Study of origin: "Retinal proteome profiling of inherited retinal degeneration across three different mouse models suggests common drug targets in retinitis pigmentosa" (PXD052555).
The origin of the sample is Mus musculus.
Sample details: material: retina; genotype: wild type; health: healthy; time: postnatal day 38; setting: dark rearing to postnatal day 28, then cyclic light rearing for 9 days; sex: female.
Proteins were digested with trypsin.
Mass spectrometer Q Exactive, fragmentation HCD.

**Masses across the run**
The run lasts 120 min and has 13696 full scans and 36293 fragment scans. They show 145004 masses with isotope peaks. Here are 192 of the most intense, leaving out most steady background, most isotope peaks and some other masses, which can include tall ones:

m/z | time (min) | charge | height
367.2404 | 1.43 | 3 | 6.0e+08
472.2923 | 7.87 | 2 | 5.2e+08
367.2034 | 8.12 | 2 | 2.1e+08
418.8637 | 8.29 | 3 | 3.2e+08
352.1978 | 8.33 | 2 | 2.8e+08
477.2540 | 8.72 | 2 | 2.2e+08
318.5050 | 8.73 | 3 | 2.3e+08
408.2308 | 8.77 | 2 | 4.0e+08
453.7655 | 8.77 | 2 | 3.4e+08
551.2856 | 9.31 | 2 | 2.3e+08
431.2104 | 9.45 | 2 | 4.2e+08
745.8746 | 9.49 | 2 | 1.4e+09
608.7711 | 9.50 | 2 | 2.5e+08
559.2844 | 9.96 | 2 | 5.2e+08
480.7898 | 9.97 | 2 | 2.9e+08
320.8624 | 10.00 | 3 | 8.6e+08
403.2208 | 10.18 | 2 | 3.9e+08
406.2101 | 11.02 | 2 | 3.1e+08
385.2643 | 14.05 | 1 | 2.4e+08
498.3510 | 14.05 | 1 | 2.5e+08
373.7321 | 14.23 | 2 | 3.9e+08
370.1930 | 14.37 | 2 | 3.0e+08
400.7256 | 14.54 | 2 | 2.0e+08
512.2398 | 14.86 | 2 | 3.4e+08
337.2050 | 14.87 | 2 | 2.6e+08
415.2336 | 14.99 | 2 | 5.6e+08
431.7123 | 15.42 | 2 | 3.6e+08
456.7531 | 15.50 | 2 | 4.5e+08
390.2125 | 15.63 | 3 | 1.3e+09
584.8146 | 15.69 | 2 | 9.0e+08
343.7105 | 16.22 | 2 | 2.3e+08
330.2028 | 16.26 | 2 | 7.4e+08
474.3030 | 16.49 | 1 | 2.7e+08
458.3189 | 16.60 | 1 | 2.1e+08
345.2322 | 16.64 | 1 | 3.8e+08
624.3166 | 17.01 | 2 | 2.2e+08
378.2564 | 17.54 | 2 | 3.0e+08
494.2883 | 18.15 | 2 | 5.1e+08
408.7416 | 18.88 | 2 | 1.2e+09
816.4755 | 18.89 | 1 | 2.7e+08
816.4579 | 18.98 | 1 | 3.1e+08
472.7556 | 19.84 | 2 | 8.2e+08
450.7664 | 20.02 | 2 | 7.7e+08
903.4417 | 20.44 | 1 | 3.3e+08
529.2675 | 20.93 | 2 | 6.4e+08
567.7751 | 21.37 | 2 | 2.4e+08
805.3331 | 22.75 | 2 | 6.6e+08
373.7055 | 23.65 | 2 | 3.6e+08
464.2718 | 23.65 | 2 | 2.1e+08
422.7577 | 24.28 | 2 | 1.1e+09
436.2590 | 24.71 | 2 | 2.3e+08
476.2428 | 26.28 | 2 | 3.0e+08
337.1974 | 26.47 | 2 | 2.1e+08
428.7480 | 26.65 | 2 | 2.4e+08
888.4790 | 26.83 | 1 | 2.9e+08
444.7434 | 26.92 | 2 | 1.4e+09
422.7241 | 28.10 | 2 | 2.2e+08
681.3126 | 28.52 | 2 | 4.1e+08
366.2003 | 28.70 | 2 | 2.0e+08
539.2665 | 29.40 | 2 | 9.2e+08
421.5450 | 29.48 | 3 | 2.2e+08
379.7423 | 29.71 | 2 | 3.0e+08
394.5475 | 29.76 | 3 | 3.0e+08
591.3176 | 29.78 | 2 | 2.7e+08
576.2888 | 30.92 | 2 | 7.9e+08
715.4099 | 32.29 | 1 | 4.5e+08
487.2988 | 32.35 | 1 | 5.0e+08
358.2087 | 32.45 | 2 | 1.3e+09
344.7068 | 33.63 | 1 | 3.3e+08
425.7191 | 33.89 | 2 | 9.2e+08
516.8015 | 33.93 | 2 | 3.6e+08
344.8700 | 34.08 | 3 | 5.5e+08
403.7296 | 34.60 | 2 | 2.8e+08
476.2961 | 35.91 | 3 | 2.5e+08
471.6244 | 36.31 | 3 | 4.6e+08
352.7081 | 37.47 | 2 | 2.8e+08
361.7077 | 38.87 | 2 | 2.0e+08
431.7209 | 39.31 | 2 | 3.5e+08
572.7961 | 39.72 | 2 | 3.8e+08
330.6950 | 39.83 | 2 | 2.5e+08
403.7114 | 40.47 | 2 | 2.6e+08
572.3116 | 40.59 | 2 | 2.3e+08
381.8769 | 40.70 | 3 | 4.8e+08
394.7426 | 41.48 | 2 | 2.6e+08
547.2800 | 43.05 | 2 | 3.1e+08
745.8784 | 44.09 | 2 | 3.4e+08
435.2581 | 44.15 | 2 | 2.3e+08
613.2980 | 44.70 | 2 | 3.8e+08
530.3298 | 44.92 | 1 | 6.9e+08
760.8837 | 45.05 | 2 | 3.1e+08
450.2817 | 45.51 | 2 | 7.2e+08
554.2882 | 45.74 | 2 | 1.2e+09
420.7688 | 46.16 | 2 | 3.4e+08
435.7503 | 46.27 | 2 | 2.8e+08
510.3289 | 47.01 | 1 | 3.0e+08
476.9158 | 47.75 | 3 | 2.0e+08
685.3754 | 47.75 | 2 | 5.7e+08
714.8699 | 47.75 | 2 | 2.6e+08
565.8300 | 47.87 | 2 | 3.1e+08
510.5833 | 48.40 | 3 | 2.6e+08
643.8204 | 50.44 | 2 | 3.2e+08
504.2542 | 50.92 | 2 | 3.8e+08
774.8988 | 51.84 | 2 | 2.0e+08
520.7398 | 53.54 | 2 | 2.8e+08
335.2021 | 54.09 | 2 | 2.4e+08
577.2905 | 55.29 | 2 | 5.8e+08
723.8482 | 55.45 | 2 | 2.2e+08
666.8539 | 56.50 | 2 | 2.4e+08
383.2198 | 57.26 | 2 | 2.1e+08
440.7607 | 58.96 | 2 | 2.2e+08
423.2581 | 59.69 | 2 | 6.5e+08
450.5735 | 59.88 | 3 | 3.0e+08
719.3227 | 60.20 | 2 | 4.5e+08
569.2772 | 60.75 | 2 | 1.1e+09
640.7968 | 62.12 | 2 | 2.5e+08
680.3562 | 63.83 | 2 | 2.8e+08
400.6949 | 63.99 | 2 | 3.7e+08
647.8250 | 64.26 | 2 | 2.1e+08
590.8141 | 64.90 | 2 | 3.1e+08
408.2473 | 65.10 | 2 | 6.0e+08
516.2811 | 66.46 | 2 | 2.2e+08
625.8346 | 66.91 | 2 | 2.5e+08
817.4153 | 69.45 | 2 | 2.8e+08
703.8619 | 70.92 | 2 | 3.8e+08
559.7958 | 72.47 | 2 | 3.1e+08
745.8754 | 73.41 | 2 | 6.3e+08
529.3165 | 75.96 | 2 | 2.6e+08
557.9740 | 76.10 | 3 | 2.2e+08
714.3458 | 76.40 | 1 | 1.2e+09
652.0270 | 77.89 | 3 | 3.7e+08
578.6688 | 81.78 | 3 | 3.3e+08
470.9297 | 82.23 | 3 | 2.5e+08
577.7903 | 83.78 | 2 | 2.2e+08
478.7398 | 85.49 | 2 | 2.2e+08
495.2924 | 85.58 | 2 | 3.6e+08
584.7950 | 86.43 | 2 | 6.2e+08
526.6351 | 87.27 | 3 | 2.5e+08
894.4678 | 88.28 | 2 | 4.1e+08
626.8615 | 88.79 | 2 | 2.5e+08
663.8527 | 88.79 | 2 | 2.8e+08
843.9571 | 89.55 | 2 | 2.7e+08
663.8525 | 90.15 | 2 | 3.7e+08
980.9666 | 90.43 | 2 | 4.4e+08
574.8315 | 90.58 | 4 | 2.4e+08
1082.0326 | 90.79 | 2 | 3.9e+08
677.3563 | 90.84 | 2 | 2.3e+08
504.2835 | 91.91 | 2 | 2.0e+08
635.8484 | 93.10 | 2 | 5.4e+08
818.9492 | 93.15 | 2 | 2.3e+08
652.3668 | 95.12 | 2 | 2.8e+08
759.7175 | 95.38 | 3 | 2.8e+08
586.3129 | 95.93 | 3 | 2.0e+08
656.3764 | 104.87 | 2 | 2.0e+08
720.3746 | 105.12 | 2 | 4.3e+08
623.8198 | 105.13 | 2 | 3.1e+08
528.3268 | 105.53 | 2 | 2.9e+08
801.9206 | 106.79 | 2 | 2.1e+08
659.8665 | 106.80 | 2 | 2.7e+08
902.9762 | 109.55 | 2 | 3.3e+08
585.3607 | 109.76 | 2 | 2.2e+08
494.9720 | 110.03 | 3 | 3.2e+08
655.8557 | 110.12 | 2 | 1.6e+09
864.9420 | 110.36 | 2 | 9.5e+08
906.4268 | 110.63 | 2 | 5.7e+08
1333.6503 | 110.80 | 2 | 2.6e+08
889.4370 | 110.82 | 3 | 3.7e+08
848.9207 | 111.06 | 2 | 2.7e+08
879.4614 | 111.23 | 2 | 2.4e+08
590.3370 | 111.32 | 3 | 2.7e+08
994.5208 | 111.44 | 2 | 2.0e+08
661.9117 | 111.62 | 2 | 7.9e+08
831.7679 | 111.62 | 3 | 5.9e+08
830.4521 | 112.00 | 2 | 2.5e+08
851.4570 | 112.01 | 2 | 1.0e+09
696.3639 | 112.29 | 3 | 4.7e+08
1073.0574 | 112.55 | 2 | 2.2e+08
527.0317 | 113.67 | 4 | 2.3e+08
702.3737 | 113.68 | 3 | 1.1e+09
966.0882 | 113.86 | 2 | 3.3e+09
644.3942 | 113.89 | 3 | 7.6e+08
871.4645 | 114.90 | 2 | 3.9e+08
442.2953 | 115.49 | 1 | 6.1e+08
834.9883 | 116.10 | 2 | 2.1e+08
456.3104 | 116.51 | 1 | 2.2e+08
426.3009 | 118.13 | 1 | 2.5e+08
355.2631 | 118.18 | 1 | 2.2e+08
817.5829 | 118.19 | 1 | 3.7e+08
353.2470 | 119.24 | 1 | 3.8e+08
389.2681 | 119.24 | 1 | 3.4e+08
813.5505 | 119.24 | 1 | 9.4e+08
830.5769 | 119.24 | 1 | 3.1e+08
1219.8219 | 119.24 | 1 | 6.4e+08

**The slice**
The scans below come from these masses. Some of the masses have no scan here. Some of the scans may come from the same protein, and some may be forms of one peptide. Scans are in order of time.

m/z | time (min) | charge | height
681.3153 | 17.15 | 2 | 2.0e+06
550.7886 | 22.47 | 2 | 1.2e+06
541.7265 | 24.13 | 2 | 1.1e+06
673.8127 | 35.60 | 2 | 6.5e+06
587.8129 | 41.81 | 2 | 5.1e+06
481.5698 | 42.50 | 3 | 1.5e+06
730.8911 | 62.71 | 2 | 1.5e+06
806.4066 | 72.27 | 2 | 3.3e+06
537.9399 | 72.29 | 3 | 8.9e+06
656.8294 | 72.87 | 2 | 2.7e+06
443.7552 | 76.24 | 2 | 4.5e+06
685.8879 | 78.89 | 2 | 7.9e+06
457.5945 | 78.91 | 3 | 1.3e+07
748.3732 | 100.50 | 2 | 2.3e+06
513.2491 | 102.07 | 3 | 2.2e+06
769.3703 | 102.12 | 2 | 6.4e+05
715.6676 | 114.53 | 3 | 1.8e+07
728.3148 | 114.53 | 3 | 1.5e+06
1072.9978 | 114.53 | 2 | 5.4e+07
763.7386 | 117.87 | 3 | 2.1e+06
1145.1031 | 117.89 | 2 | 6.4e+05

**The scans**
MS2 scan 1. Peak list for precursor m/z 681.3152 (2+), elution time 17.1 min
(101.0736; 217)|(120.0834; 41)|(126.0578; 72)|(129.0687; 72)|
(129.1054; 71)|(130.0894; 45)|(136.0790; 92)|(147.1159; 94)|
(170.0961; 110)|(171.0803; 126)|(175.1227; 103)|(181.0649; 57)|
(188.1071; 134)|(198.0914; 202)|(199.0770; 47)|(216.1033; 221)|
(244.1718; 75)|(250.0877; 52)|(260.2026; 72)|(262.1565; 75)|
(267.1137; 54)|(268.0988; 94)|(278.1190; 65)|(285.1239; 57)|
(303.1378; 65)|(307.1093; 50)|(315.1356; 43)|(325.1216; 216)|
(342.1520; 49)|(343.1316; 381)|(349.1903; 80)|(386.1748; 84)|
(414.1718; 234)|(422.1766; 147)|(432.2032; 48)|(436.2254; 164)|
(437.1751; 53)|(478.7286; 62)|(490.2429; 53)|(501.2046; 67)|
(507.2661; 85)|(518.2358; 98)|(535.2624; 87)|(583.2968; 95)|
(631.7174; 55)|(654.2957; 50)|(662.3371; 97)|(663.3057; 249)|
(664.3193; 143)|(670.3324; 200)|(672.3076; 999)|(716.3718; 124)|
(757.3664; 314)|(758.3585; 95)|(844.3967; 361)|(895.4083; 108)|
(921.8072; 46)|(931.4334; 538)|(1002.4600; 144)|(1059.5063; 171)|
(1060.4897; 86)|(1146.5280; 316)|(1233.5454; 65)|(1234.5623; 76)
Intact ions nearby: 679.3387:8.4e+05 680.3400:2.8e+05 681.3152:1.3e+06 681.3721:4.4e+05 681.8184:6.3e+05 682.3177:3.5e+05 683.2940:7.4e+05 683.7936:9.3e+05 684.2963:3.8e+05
Peptide: no reliable match

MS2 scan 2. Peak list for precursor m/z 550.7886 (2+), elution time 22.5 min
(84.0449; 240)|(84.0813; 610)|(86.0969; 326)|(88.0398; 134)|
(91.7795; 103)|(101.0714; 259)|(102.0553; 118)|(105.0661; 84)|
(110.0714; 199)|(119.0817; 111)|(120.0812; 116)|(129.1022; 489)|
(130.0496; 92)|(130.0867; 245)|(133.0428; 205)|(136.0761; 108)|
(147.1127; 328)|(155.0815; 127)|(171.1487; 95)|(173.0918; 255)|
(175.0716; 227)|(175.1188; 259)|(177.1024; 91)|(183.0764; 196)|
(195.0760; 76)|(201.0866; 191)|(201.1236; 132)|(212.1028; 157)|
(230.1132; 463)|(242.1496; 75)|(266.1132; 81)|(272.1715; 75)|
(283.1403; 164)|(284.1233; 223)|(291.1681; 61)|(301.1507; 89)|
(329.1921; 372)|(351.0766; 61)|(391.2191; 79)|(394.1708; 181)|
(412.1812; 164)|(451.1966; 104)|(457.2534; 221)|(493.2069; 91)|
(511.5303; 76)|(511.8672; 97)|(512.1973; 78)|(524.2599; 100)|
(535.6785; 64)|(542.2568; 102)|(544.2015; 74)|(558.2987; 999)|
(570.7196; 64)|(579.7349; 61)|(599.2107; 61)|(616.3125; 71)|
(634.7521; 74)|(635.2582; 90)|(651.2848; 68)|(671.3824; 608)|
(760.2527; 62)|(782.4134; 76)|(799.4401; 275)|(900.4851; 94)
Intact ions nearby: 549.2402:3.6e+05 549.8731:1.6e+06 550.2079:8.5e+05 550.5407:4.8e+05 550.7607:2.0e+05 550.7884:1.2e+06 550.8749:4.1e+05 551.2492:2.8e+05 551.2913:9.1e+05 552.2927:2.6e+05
Peptide: EATQITQGPR (confidence 99%)
Protein: Neural cell adhesion molecule L1 (L1cam, Q6PGJ3)
Peak identities: 175.1188 = y1, 272.1715 = y2, 329.1921 = y3, 457.2534 = y4, 558.2987 = y5, 671.3824 = y6, 799.4401 = y7, 900.4851 = y8, 201.0866 = b2, 782.4134 = y7-NH3, 391.2191 = y7-H2O²⁺, 183.0764 = b2-H2O, 284.1233 = b3-H2O, 412.1812 = b4-H2O, 102.0553 = a1, 173.0918 = a2, 155.0815 = GP internal, 212.1028 = TQ-H2O internal, 230.1132 = TQ internal, 242.1496 = QI internal, 283.1403 = QGP internal, 301.1507 = ATQ internal, 84.0449 = E-H2O immonium, 86.0969 = L/I immonium, 101.0714 = Q immonium

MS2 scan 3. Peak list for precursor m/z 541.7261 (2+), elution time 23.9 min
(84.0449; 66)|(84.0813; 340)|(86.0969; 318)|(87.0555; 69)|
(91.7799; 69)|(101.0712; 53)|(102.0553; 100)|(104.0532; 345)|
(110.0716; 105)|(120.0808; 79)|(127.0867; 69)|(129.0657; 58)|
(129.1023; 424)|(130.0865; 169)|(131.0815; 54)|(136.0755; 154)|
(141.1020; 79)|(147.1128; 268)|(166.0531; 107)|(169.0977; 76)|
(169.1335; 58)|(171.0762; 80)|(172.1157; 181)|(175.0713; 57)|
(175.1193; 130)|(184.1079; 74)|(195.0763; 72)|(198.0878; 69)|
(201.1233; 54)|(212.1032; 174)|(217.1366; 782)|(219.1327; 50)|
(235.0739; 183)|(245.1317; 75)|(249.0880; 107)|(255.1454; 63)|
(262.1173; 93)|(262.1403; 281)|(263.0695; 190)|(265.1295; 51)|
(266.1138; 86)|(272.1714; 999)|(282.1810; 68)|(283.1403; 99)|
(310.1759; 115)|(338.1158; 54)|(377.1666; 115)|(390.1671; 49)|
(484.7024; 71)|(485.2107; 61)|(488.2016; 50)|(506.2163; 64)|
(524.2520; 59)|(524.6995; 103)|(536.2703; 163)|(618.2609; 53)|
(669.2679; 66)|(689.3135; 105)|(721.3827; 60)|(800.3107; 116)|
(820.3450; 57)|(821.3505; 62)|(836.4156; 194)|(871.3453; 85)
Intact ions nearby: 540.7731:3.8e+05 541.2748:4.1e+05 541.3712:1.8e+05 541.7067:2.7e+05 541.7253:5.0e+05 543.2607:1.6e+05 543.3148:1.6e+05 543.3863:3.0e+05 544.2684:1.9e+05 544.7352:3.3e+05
Peptide: NPAMYEN[Deamidated]DK (confidence 99%)
Protein: Cytochrome b-c1 complex subunit 8 (Uqcrq, Q9CQ69)
Peak identities: 147.1128 = y1, 262.1403 = y2, 377.1666 = y3, 506.2163 = y4, 669.2679 = y5, 800.3107 = y6, 871.3453 = y7, 484.7024 = y8²⁺, 212.1032 = b2, 283.1403 = b3, 129.1023 = y1-H2O, 130.0865 = y1-NH3, 488.2016 = y4-H2O, 195.0763 = b2-NH3, 265.1295 = b3-H2O, 266.1138 = b3-NH3, 87.0555 = a1, 184.1079 = a2, 255.1454 = a3, 84.0449 = E-H2O immonium, 84.0813 = K-NH3 immonium, 102.0553 = E immonium, 104.0532 = M immonium, 136.0755 = Y immonium

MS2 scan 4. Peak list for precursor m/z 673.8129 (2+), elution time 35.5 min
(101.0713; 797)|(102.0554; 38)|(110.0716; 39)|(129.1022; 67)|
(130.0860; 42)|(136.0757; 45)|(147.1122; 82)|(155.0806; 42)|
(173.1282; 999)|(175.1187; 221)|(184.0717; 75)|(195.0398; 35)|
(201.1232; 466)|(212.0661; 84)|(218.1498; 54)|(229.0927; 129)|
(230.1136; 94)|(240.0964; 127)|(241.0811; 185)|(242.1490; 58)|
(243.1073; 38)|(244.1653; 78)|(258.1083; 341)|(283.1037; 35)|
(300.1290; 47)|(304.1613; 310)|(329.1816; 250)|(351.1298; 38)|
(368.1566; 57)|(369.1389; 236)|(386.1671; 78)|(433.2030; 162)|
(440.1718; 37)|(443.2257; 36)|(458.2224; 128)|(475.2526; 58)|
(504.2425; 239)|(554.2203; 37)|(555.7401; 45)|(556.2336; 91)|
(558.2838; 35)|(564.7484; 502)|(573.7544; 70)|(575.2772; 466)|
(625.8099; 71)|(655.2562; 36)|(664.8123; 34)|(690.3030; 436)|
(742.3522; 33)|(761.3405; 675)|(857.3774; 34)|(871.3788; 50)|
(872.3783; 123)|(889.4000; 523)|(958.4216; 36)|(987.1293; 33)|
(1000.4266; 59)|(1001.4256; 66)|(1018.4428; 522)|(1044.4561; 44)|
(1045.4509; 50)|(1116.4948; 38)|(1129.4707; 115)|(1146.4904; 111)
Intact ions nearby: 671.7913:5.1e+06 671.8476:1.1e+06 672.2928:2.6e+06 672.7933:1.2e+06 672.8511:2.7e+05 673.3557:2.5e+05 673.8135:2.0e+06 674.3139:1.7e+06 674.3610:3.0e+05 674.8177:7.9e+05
Peptide: SLQEQADAAEER (confidence 99%)
Protein: Tropomyosin 1, alpha (Tpm1, E9Q455)
Peak identities: 175.1187 = y1, 304.1613 = y2, 433.2030 = y3, 504.2425 = y4, 575.2772 = y5, 690.3030 = y6, 761.3405 = y7, 889.4000 = y8, 1018.4428 = y9, 1146.4904 = y10, 573.7544 = y10²⁺, 201.1232 = b2, 329.1816 = b3, 458.2224 = b4, 872.3783 = y8-NH3, 1000.4266 = y9-H2O, 1129.4707 = y10-NH3, 564.7484 = y10-H2O²⁺, 173.1282 = a2, 664.8123 = parent-H2O²⁺, 230.1136 = QE-CO internal, 240.0964 = QE-H2O internal, 242.1490 = LQ internal, 258.1083 = QE internal, 368.1566 = QEQ-H2O internal, 386.1671 = QEQ internal, 101.0713 = Q immonium, 102.0554 = E immonium, 1001.4256 = y9-H2O iso1

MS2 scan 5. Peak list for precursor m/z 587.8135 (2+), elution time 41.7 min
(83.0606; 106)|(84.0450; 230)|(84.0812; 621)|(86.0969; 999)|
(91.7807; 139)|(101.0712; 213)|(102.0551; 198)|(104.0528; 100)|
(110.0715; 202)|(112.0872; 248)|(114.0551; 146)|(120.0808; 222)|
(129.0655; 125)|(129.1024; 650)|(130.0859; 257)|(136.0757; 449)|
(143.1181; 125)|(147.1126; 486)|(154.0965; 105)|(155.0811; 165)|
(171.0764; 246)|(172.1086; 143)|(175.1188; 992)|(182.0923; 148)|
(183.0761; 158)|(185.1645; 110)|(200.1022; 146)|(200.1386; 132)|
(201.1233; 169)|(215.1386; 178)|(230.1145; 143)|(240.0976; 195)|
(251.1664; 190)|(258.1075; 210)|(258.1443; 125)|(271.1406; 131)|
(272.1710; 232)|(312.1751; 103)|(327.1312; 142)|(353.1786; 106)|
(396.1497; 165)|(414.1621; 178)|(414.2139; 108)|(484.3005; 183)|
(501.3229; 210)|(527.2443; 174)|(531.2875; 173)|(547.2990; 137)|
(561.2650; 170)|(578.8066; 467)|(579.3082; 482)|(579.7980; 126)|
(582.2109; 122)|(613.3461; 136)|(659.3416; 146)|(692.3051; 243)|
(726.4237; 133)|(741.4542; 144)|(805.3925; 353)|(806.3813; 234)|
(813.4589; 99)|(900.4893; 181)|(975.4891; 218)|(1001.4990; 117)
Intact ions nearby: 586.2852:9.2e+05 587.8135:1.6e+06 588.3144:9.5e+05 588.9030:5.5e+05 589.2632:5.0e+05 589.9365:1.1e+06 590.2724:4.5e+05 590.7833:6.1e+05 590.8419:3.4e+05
Peptide: [Acetyl]-AGSSSLEAVRR (confidence 75%); something unlisted (confidence 25%)
Protein: Tropomyosin 1, alpha (Tpm1, E9Q455), if the peptide is right
Peak identities: 175.1188 = y1, 501.3229 = y4, 531.2875 = y10²⁺, 114.0551 = b1, 171.0764 = b2, 258.1075 = b3, 484.3005 = y4-NH3, 613.3461 = y5-NH3, 726.4237 = y6-NH3, 813.4589 = y7-NH3, 900.4893 = y8-NH3, 240.0976 = b3-H2O, 327.1312 = b4-H2O, 414.1621 = b5-H2O, 527.2443 = b6-H2O, 230.1145 = a3, 578.8066 = parent-H2O²⁺, 84.0450 = E-H2O immonium, 86.0969 = L/I immonium, 102.0551 = E immonium, 112.0872 = R-NH3 immonium, 579.3082 = parent-H2O²⁺ iso1

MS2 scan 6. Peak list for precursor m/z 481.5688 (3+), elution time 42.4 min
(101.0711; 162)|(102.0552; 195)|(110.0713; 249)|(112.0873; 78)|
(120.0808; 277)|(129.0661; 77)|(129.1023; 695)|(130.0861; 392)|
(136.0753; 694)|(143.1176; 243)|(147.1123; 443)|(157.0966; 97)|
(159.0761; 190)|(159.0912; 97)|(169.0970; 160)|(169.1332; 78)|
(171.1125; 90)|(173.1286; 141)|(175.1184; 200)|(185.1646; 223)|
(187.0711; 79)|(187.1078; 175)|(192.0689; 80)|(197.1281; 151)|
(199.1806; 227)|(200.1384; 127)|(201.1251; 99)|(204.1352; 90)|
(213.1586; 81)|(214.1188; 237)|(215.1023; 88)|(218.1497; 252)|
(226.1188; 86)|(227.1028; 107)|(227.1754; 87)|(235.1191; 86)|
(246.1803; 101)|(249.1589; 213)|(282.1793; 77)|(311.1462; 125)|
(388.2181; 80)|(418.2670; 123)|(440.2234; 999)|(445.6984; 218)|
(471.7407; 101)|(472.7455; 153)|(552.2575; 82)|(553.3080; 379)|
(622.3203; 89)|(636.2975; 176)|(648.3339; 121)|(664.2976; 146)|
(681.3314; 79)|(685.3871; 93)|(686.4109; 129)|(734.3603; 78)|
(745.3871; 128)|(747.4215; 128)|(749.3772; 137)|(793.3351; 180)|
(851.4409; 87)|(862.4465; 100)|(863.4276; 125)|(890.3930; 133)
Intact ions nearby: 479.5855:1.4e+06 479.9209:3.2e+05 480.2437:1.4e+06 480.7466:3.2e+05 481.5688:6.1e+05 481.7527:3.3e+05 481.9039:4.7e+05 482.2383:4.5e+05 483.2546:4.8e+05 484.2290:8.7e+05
Peptide: RAPDLPEEEC[Carbamidomethyl]VK (confidence 99%)
Protein: Telomeric repeat-binding factor 2-interacting protein 1 (Terf2ip, Q91VL8)
Peak identities: 147.1123 = y1, 246.1803 = y2, 664.2976 = y5, 793.3351 = y6, 890.3930 = y7, 445.6984 = y7²⁺, 440.2234 = b4, 553.3080 = b5, 129.1023 = y1-H2O, 130.0861 = y1-NH3, 102.0552 = E immonium, 112.0873 = R-NH3 immonium

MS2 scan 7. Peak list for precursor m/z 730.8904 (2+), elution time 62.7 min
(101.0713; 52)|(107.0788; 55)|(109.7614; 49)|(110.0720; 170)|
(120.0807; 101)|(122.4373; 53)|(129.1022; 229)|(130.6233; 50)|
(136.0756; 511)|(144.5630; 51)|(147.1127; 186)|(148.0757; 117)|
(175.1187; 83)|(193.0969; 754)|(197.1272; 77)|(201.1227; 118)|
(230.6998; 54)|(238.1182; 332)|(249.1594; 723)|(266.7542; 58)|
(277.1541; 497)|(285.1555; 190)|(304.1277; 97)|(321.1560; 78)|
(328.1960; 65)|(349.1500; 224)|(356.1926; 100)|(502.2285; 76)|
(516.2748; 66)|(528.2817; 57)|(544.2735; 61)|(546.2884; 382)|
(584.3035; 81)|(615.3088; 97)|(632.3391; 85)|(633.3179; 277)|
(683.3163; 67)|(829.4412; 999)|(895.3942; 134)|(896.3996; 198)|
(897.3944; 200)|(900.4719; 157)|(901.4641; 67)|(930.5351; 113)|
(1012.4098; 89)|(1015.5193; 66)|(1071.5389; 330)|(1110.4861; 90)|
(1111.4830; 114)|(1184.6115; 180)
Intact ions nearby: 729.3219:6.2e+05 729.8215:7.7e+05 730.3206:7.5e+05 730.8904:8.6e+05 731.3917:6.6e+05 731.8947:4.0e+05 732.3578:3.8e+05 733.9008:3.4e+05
Peptide: YLLGNAPVSPSSQK (confidence 99%)
Protein: Telomeric repeat-binding factor 2-interacting protein 1 (Terf2ip, Q91VL8)
Peak identities: 147.1127 = y1, 546.2884 = y5, 633.3179 = y6, 829.4412 = y8, 900.4719 = y9, 1071.5389 = y11, 277.1541 = b2, 632.3391 = b6, 129.1022 = y1-H2O, 528.2817 = y5-H2O, 584.3035 = y12-NH3²⁺, 544.2735 = b5-NH3, 615.3088 = b6-NH3, 249.1594 = a2, 197.1272 = PV internal, 285.1555 = LGN internal, 356.1926 = LGNA internal, 101.0713 = Q immonium, 136.0756 = Y immonium

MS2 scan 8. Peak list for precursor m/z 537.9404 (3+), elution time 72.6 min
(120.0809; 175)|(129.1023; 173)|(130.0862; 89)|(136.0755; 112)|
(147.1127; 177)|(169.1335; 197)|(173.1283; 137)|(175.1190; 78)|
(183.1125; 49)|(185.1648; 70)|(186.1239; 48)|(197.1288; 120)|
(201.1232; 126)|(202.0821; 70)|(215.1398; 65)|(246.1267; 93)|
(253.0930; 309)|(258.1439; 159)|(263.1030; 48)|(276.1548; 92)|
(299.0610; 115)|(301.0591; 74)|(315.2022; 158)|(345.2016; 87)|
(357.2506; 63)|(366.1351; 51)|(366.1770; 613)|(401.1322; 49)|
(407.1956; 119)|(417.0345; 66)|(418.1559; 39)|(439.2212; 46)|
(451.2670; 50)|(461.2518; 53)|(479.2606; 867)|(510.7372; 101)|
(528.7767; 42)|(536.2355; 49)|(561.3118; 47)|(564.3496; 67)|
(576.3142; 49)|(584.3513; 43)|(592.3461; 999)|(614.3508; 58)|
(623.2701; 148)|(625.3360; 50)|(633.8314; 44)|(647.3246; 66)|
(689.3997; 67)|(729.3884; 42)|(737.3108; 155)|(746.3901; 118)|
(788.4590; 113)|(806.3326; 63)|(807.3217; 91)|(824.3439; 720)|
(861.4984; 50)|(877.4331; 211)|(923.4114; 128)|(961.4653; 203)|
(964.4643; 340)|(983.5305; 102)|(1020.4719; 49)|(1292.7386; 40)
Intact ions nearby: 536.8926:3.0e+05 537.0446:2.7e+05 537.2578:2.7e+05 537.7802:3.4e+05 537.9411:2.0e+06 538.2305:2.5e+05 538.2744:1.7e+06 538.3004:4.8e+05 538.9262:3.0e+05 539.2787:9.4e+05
Peptide: DHLLIPVSNSEMEK (confidence 99%)
Protein: N(G),N(G)-dimethylarginine dimethylaminohydrolase 1 (Ddah1, Q9CWS0)
Peak identities: 147.1127 = y1, 276.1548 = y2, 407.1956 = y3, 536.2355 = y4, 623.2701 = y5, 737.3108 = y6, 824.3439 = y7, 923.4114 = y8, 1020.4719 = y9, 510.7372 = y9²⁺, 253.0930 = b2, 366.1770 = b3, 479.2606 = b4, 592.3461 = b5, 689.3997 = b6, 345.2016 = b6²⁺, 788.4590 = b7, 129.1023 = y1-H2O, 130.0862 = y1-NH3, 258.1439 = y2-H2O, 806.3326 = y7-H2O, 807.3217 = y7-NH3, 461.2518 = b4-H2O, 451.2670 = a4, 564.3496 = a5, 169.1335 = PV-CO internal, 197.1288 = PV internal, 202.0821 = SN internal, 418.1559 = SNSE internal

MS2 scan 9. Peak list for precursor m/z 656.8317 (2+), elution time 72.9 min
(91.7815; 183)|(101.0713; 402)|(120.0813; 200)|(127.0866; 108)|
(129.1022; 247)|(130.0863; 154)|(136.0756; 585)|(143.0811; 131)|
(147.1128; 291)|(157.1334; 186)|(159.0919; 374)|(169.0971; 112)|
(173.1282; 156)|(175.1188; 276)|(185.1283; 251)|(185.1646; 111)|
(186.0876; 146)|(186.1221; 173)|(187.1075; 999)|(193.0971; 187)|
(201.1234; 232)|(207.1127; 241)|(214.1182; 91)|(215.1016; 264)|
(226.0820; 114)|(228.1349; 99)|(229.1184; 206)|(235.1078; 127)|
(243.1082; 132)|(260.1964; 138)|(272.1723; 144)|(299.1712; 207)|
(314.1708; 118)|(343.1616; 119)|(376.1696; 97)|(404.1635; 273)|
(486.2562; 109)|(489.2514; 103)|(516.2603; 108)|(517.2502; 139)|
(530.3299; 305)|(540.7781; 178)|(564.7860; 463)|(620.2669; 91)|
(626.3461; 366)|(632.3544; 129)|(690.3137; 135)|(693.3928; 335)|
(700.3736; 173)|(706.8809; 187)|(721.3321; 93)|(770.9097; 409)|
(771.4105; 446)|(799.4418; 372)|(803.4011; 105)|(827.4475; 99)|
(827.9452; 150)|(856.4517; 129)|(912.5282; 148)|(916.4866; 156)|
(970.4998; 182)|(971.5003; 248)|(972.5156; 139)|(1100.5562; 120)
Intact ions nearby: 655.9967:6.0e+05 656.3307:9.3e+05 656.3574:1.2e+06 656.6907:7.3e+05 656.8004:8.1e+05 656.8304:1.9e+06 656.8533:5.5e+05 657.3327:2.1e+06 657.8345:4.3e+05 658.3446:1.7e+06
Peptide: DVQNYYGNVLK (confidence 99%)
Protein: Arsenite methyltransferase (As3mt, Q91WU5)
Peak identities: 147.1128 = y1, 260.1964 = y2, 530.3299 = y5, 693.3928 = y6, 856.4517 = y7, 970.4998 = y8, 215.1016 = b2, 343.1616 = b3, 620.2669 = b5, 129.1022 = y1-H2O, 130.0863 = y1-NH3, 187.1075 = a2, 101.0713 = Q immonium, 136.0756 = Y immonium

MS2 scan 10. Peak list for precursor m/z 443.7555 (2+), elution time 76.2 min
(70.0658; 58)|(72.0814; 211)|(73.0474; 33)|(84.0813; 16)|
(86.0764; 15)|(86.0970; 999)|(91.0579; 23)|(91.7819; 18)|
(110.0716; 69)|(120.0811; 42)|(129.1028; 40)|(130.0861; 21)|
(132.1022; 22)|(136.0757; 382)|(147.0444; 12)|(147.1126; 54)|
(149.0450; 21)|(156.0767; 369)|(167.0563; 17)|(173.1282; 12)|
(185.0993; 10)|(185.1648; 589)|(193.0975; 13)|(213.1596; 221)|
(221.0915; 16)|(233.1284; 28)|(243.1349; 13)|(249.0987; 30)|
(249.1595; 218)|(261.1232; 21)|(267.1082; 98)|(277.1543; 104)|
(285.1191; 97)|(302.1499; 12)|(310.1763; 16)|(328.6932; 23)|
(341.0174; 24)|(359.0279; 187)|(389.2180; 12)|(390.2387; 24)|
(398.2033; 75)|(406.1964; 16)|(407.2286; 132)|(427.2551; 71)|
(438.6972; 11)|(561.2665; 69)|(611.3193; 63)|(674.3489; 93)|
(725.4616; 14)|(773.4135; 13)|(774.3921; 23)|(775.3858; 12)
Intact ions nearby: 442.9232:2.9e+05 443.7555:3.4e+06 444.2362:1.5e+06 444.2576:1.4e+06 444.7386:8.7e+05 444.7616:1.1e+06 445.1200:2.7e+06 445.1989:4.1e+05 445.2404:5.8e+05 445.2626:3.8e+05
Peptide: LVLYLEH (confidence 99%)
Protein: Prosaposin (Psap, Q61207)
Peak identities: 156.0767 = y1, 285.1191 = y2, 398.2033 = y3, 561.2665 = y4, 674.3489 = y5, 773.4135 = y6, 213.1596 = b2, 267.1082 = y2-H2O, 185.1648 = a2, 243.1349 = LE internal, 249.1595 = LY-CO internal, 277.1543 = LY internal, 390.2387 = LYL internal, 406.1964 = YLE internal, 72.0814 = V immonium, 86.0970 = L/I immonium, 110.0716 = H immonium, 136.0757 = Y immonium

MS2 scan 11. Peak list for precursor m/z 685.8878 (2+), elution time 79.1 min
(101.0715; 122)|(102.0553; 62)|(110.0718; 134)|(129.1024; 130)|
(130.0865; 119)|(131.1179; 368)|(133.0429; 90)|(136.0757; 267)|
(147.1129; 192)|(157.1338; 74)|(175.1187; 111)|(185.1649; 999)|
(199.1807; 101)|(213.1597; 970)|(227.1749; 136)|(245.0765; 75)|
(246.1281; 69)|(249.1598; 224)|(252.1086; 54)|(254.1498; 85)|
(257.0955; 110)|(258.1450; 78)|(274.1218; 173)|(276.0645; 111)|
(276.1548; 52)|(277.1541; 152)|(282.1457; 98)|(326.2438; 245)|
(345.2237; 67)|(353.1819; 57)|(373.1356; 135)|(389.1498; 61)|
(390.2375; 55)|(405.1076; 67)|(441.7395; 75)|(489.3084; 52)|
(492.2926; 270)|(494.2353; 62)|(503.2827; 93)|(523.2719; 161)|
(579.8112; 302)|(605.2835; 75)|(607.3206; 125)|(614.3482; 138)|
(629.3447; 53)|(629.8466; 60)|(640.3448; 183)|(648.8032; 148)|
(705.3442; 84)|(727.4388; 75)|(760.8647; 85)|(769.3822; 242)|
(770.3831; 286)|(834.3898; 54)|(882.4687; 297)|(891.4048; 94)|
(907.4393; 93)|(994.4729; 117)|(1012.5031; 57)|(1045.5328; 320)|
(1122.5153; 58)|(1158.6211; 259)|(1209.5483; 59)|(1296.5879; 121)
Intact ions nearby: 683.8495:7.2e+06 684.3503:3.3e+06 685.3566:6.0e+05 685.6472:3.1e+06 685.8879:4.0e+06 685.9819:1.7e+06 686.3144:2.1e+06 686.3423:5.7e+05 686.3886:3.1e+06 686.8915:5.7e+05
Against scan 10, this peptide measures about 484.26 Da heavier. Recurring here: that scan's b2. Shifted by that mass: that scan's y1 to 640.3448 (y5 here), y2 to 769.3822 (y6 here), y3 to 882.4687 (y7 here), y4 to 1045.5328 (y8 here), y5 to 1158.6211 (y9 here).
Peptide: LVLYLEHNLEK (confidence 99%)
Protein: Prosaposin (Psap, Q61207)
Peak identities: 147.1129 = y1, 276.1548 = y2, 503.2827 = y4, 640.3448 = y5, 769.3822 = y6, 882.4687 = y7, 441.7395 = y7²⁺, 1045.5328 = y8, 523.2719 = y8²⁺, 1158.6211 = y9, 579.8112 = y9²⁺, 629.3447 = y10²⁺, 213.1597 = b2, 326.2438 = b3, 489.3084 = b4, 129.1024 = y1-H2O, 130.0865 = y1-NH3, 258.1450 = y2-H2O, 185.1649 = a2, 249.1598 = LY-CO internal, 252.1086 = HN internal, 277.1541 = LY internal, 390.2375 = LYL internal, 494.2353 = LEHN internal, 102.0553 = E immonium, 110.0718 = H immonium, 136.0757 = Y immonium, 629.8466 = y10²⁺ iso1
Likely co-fragmented peptide: LC[Carbamidomethyl]DEQLSSQSHYDFGLR [z=3] - 175.1187 = y1, 274.1218 = b2, 345.2237 = y3, 389.1498 = b3, 492.2926 = y4, 607.3206 = y5, 770.3831 = y6, 907.4393 = y7, 994.4729 = y8

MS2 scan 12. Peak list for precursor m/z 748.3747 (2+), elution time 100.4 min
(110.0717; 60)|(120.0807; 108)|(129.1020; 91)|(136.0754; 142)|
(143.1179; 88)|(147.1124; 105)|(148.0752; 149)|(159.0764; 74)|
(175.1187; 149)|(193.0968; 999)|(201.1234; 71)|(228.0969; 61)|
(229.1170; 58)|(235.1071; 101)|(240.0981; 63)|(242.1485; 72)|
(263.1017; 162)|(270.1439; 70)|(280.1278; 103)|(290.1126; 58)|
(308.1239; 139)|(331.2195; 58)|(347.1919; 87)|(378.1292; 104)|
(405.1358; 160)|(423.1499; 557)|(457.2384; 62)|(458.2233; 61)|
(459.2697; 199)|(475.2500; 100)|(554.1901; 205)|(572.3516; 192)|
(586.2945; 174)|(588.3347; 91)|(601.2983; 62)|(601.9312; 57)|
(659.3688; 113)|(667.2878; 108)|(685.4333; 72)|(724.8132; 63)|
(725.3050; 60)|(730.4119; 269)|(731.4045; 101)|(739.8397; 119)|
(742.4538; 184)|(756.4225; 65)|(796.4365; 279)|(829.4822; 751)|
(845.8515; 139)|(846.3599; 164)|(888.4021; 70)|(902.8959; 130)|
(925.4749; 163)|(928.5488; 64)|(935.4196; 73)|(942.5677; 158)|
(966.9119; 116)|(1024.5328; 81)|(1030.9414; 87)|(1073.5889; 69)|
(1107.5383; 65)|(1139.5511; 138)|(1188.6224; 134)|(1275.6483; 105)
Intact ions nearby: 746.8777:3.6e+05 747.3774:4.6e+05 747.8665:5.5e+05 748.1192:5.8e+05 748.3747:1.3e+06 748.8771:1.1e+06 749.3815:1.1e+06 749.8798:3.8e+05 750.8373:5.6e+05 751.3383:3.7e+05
Peptide: [Carbamidomethyl]-YSDMIVAAIQAEK (confidence 85%); something unlisted (confidence 15%)
Protein: Histone H1.0 (H1-0, P10922)
Peak identities: 147.1124 = y1, 347.1919 = y3, 475.2500 = y4, 588.3347 = y5, 659.3688 = y6, 730.4119 = y7, 829.4822 = y8, 942.5677 = y9, 1073.5889 = y10, 1188.6224 = y11, 1275.6483 = y12, 308.1239 = b2, 423.1499 = b3, 554.1901 = b4, 129.1020 = y1-H2O, 457.2384 = y4-H2O, 458.2233 = y4-NH3, 586.2945 = y11-NH3²⁺, 290.1126 = b2-H2O, 405.1358 = b3-H2O, 193.0968 = a1, 280.1278 = a2, 242.1485 = IQ internal, 136.0754 = Y immonium

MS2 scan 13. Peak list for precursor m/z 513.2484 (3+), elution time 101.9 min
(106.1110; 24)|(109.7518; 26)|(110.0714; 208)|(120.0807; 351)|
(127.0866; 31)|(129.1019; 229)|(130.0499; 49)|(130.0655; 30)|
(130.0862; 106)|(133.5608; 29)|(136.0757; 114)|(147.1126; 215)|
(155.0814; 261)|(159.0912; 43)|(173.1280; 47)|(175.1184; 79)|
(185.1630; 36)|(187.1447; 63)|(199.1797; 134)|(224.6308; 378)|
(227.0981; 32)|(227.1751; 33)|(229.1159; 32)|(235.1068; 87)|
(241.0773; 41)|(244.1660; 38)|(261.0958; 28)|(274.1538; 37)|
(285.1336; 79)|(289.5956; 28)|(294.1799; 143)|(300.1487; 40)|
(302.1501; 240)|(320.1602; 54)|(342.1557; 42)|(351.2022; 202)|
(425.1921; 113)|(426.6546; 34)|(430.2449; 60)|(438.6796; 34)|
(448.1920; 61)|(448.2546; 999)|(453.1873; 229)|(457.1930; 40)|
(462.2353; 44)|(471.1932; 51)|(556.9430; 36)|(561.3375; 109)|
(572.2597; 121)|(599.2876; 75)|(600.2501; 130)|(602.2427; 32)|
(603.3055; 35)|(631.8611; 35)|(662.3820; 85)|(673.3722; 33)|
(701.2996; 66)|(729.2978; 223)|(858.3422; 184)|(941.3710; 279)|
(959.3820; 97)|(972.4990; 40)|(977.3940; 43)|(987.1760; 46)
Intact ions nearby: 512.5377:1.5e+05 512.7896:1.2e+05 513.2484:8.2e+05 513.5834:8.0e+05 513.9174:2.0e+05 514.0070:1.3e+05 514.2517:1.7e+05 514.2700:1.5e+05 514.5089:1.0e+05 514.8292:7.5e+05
Peptide: EGFHFEETLPGFK (confidence 99%)
Protein: Glucose 1,6-bisphosphate synthase (Pgm2l1, Q8CAA7)
Peak identities: 147.1126 = y1, 294.1799 = y2, 351.2022 = y3, 448.2546 = y4, 224.6308 = y4²⁺, 561.3375 = y5, 662.3820 = y6, 471.1932 = b4, 438.6796 = b7²⁺, 977.3940 = b8, 129.1019 = y1-H2O, 130.0862 = y1-NH3, 430.2449 = y4-H2O, 453.1873 = b4-H2O, 227.0981 = b4-H2O²⁺, 600.2501 = b5-H2O, 729.2978 = b6-H2O, 858.3422 = b7-H2O, 959.3820 = b8-H2O, 127.0866 = PG-CO internal, 155.0814 = PG internal, 285.1336 = FH internal, 302.1501 = PGF internal, 342.1557 = GFH internal, 110.0714 = H immonium, 120.0807 = F immonium

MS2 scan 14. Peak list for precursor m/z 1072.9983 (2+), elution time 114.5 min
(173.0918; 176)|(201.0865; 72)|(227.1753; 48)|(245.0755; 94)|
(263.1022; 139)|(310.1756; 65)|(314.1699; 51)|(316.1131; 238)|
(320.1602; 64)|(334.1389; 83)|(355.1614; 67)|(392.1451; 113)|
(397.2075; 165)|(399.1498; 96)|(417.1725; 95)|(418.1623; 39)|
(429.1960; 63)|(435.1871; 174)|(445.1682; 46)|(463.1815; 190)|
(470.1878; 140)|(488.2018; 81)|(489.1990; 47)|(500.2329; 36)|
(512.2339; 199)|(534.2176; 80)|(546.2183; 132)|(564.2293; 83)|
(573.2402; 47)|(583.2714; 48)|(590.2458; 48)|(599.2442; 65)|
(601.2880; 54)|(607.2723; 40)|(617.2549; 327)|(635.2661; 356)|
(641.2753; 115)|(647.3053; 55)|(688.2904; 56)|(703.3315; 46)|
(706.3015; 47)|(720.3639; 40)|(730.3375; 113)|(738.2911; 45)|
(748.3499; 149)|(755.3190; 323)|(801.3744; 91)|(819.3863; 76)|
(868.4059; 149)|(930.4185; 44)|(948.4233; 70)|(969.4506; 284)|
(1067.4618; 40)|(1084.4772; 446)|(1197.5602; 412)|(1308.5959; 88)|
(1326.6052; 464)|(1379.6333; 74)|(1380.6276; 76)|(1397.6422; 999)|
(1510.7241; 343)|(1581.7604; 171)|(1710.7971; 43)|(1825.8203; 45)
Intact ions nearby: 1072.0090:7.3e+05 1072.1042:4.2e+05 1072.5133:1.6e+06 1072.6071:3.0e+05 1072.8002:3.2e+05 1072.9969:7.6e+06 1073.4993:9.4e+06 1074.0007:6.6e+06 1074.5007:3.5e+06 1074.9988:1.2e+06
Peptide: TAFDEAIAELDTLNEDSYK (confidence 99%)
Protein: 14-3-3 protein theta (Ywhaq, P68254)
Peak identities: 310.1756 = y2, 397.2075 = y3, 512.2339 = y4, 641.2753 = y5, 755.3190 = y6, 868.4059 = y7, 969.4506 = y8, 1084.4772 = y9, 1197.5602 = y10, 1326.6052 = y11, 1397.6422 = y12, 1510.7241 = y13, 1581.7604 = y14, 1710.7971 = y15, 1825.8203 = y16, 173.0918 = b2, 320.1602 = b3, 435.1871 = b4, 564.2293 = b5, 635.2661 = b6, 748.3499 = b7, 819.3863 = b8, 948.4233 = b9, 738.2911 = y6-NH3, 1308.5959 = y11-H2O, 1379.6333 = y12-H2O, 417.1725 = b4-H2O, 546.2183 = b5-H2O, 617.2549 = b6-H2O, 730.3375 = b7-H2O, 801.3744 = b8-H2O, 930.4185 = b9-H2O, 607.2723 = a6, 201.0865 = EA internal, 245.0755 = DE internal, 263.1022 = FD internal, 314.1699 = EAI internal, 316.1131 = DEA internal, 334.1389 = AFD internal, 392.1451 = FDE internal, 429.1960 = DEAI internal, 463.1815 = AFDE internal, 1380.6276 = y12-H2O iso1

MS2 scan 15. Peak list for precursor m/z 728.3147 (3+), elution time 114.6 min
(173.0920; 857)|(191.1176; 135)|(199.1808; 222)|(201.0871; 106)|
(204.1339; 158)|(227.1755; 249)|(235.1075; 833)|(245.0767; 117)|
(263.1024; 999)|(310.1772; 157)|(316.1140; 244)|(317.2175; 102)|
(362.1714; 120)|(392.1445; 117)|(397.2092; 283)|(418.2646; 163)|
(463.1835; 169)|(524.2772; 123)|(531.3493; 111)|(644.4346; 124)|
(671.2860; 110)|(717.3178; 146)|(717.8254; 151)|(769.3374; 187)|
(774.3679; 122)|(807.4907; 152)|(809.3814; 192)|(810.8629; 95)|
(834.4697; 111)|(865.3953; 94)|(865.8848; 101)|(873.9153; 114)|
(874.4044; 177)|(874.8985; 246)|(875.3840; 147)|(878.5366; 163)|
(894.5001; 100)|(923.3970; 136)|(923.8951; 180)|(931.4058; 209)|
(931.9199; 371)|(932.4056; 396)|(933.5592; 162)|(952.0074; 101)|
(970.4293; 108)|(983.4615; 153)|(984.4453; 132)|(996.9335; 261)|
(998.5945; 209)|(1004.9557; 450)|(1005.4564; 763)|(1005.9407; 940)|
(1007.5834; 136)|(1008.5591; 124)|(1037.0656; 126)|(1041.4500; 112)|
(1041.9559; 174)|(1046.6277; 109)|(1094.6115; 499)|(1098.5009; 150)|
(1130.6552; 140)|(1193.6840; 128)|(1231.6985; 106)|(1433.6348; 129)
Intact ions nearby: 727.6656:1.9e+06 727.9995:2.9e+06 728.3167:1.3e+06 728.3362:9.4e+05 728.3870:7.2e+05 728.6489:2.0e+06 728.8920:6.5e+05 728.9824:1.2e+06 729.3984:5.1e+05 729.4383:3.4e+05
Peptide: none found

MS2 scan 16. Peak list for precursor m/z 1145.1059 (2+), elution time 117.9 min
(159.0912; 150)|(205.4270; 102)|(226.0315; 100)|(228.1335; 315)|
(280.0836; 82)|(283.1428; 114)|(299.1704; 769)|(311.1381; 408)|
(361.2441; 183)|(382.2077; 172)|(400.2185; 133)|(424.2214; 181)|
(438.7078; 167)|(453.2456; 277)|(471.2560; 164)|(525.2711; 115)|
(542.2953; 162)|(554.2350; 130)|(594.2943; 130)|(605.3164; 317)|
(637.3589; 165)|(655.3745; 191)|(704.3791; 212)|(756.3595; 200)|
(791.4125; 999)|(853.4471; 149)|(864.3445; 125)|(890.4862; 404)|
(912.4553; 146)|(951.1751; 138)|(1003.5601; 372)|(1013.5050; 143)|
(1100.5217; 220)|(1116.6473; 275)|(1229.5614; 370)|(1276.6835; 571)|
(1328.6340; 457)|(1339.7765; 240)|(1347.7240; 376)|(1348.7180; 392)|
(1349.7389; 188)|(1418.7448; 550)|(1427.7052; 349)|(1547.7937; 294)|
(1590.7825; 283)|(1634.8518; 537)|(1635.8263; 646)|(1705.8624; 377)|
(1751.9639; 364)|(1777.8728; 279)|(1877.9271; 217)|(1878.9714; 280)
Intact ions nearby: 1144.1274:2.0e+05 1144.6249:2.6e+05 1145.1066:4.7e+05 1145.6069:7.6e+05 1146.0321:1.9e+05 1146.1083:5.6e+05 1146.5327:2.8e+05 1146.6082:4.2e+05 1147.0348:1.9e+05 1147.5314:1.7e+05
Peptide: INALTAASEAAC[Carbamidomethyl]LIVSVDETIK (confidence 99%)
Protein: T-complex protein 1 subunit eta (Cct7, P80313)
Peak identities: 361.2441 = y3, 605.3164 = y5, 704.3791 = y6, 791.4125 = y7, 890.4862 = y8, 1003.5601 = y9, 1116.6473 = y10, 1276.6835 = y11, 1347.7240 = y12, 1418.7448 = y13, 1547.7937 = y14, 1634.8518 = y15, 1705.8624 = y16, 853.4471 = y16²⁺, 1877.9271 = y18, 228.1335 = b2, 299.1704 = b3, 655.3745 = b7, 637.3589 = b7-H2O, 400.2185 = NALT internal, 1348.7180 = y12 iso1
Likely co-fragmented peptide: WGEAGAEYVVESTGVFTTMEK [z=2] - 756.3595 = y6, 864.3445 = b8, 1100.5217 = y10, 1229.5614 = y11, 1328.6340 = y12, 1427.7052 = y13

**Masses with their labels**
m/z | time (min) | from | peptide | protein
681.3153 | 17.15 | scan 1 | unlabelled | -
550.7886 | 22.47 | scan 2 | EATQITQGPR | L1cam
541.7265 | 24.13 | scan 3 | NPAMYEN[Deamidated]DK | Uqcrq
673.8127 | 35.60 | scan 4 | SLQEQADAAEER | Tpm1
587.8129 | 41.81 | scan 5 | [Acetyl]-AGSSSLEAVRR (uncertain) | Tpm1, if the peptide is right
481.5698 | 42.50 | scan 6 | RAPDLPEEEC[Carbamidomethyl]VK | Terf2ip
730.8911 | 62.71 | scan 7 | YLLGNAPVSPSSQK | Terf2ip
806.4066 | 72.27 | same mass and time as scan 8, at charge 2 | DHLLIPVSNSEMEK | Ddah1
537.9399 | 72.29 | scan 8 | DHLLIPVSNSEMEK | Ddah1
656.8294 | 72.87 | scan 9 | DVQNYYGNVLK | As3mt
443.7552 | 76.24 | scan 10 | LVLYLEH | Psap
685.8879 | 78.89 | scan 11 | LVLYLEHNLEK | Psap
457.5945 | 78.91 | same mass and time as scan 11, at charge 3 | LVLYLEHNLEK | Psap
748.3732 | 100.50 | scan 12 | [Carbamidomethyl]-YSDMIVAAIQAEK | H1-0
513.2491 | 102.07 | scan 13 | EGFHFEETLPGFK | Pgm2l1
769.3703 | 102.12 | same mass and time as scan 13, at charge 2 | EGFHFEETLPGFK | Pgm2l1
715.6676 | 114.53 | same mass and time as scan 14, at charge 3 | TAFDEAIAELDTLNEDSYK | Ywhaq
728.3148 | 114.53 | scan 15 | unlabelled | -
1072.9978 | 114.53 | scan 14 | TAFDEAIAELDTLNEDSYK | Ywhaq
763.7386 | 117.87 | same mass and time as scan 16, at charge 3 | INALTAASEAAC[Carbamidomethyl]LIVSVDETIK | Cct7
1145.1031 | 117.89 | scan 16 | INALTAASEAAC[Carbamidomethyl]LIVSVDETIK | Cct7

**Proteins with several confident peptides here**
- Scans 6 and 7: 2 peptides of Telomeric repeat-binding factor 2-interacting protein 1 (Terf2ip, Q91VL8). These scans cover residues 192-205 and 226-237 of its 393 residues.
- Scans 10 and 11: 2 peptides of Prosaposin (Psap, Q61207). These scans cover residues 448-458 of its 557 residues.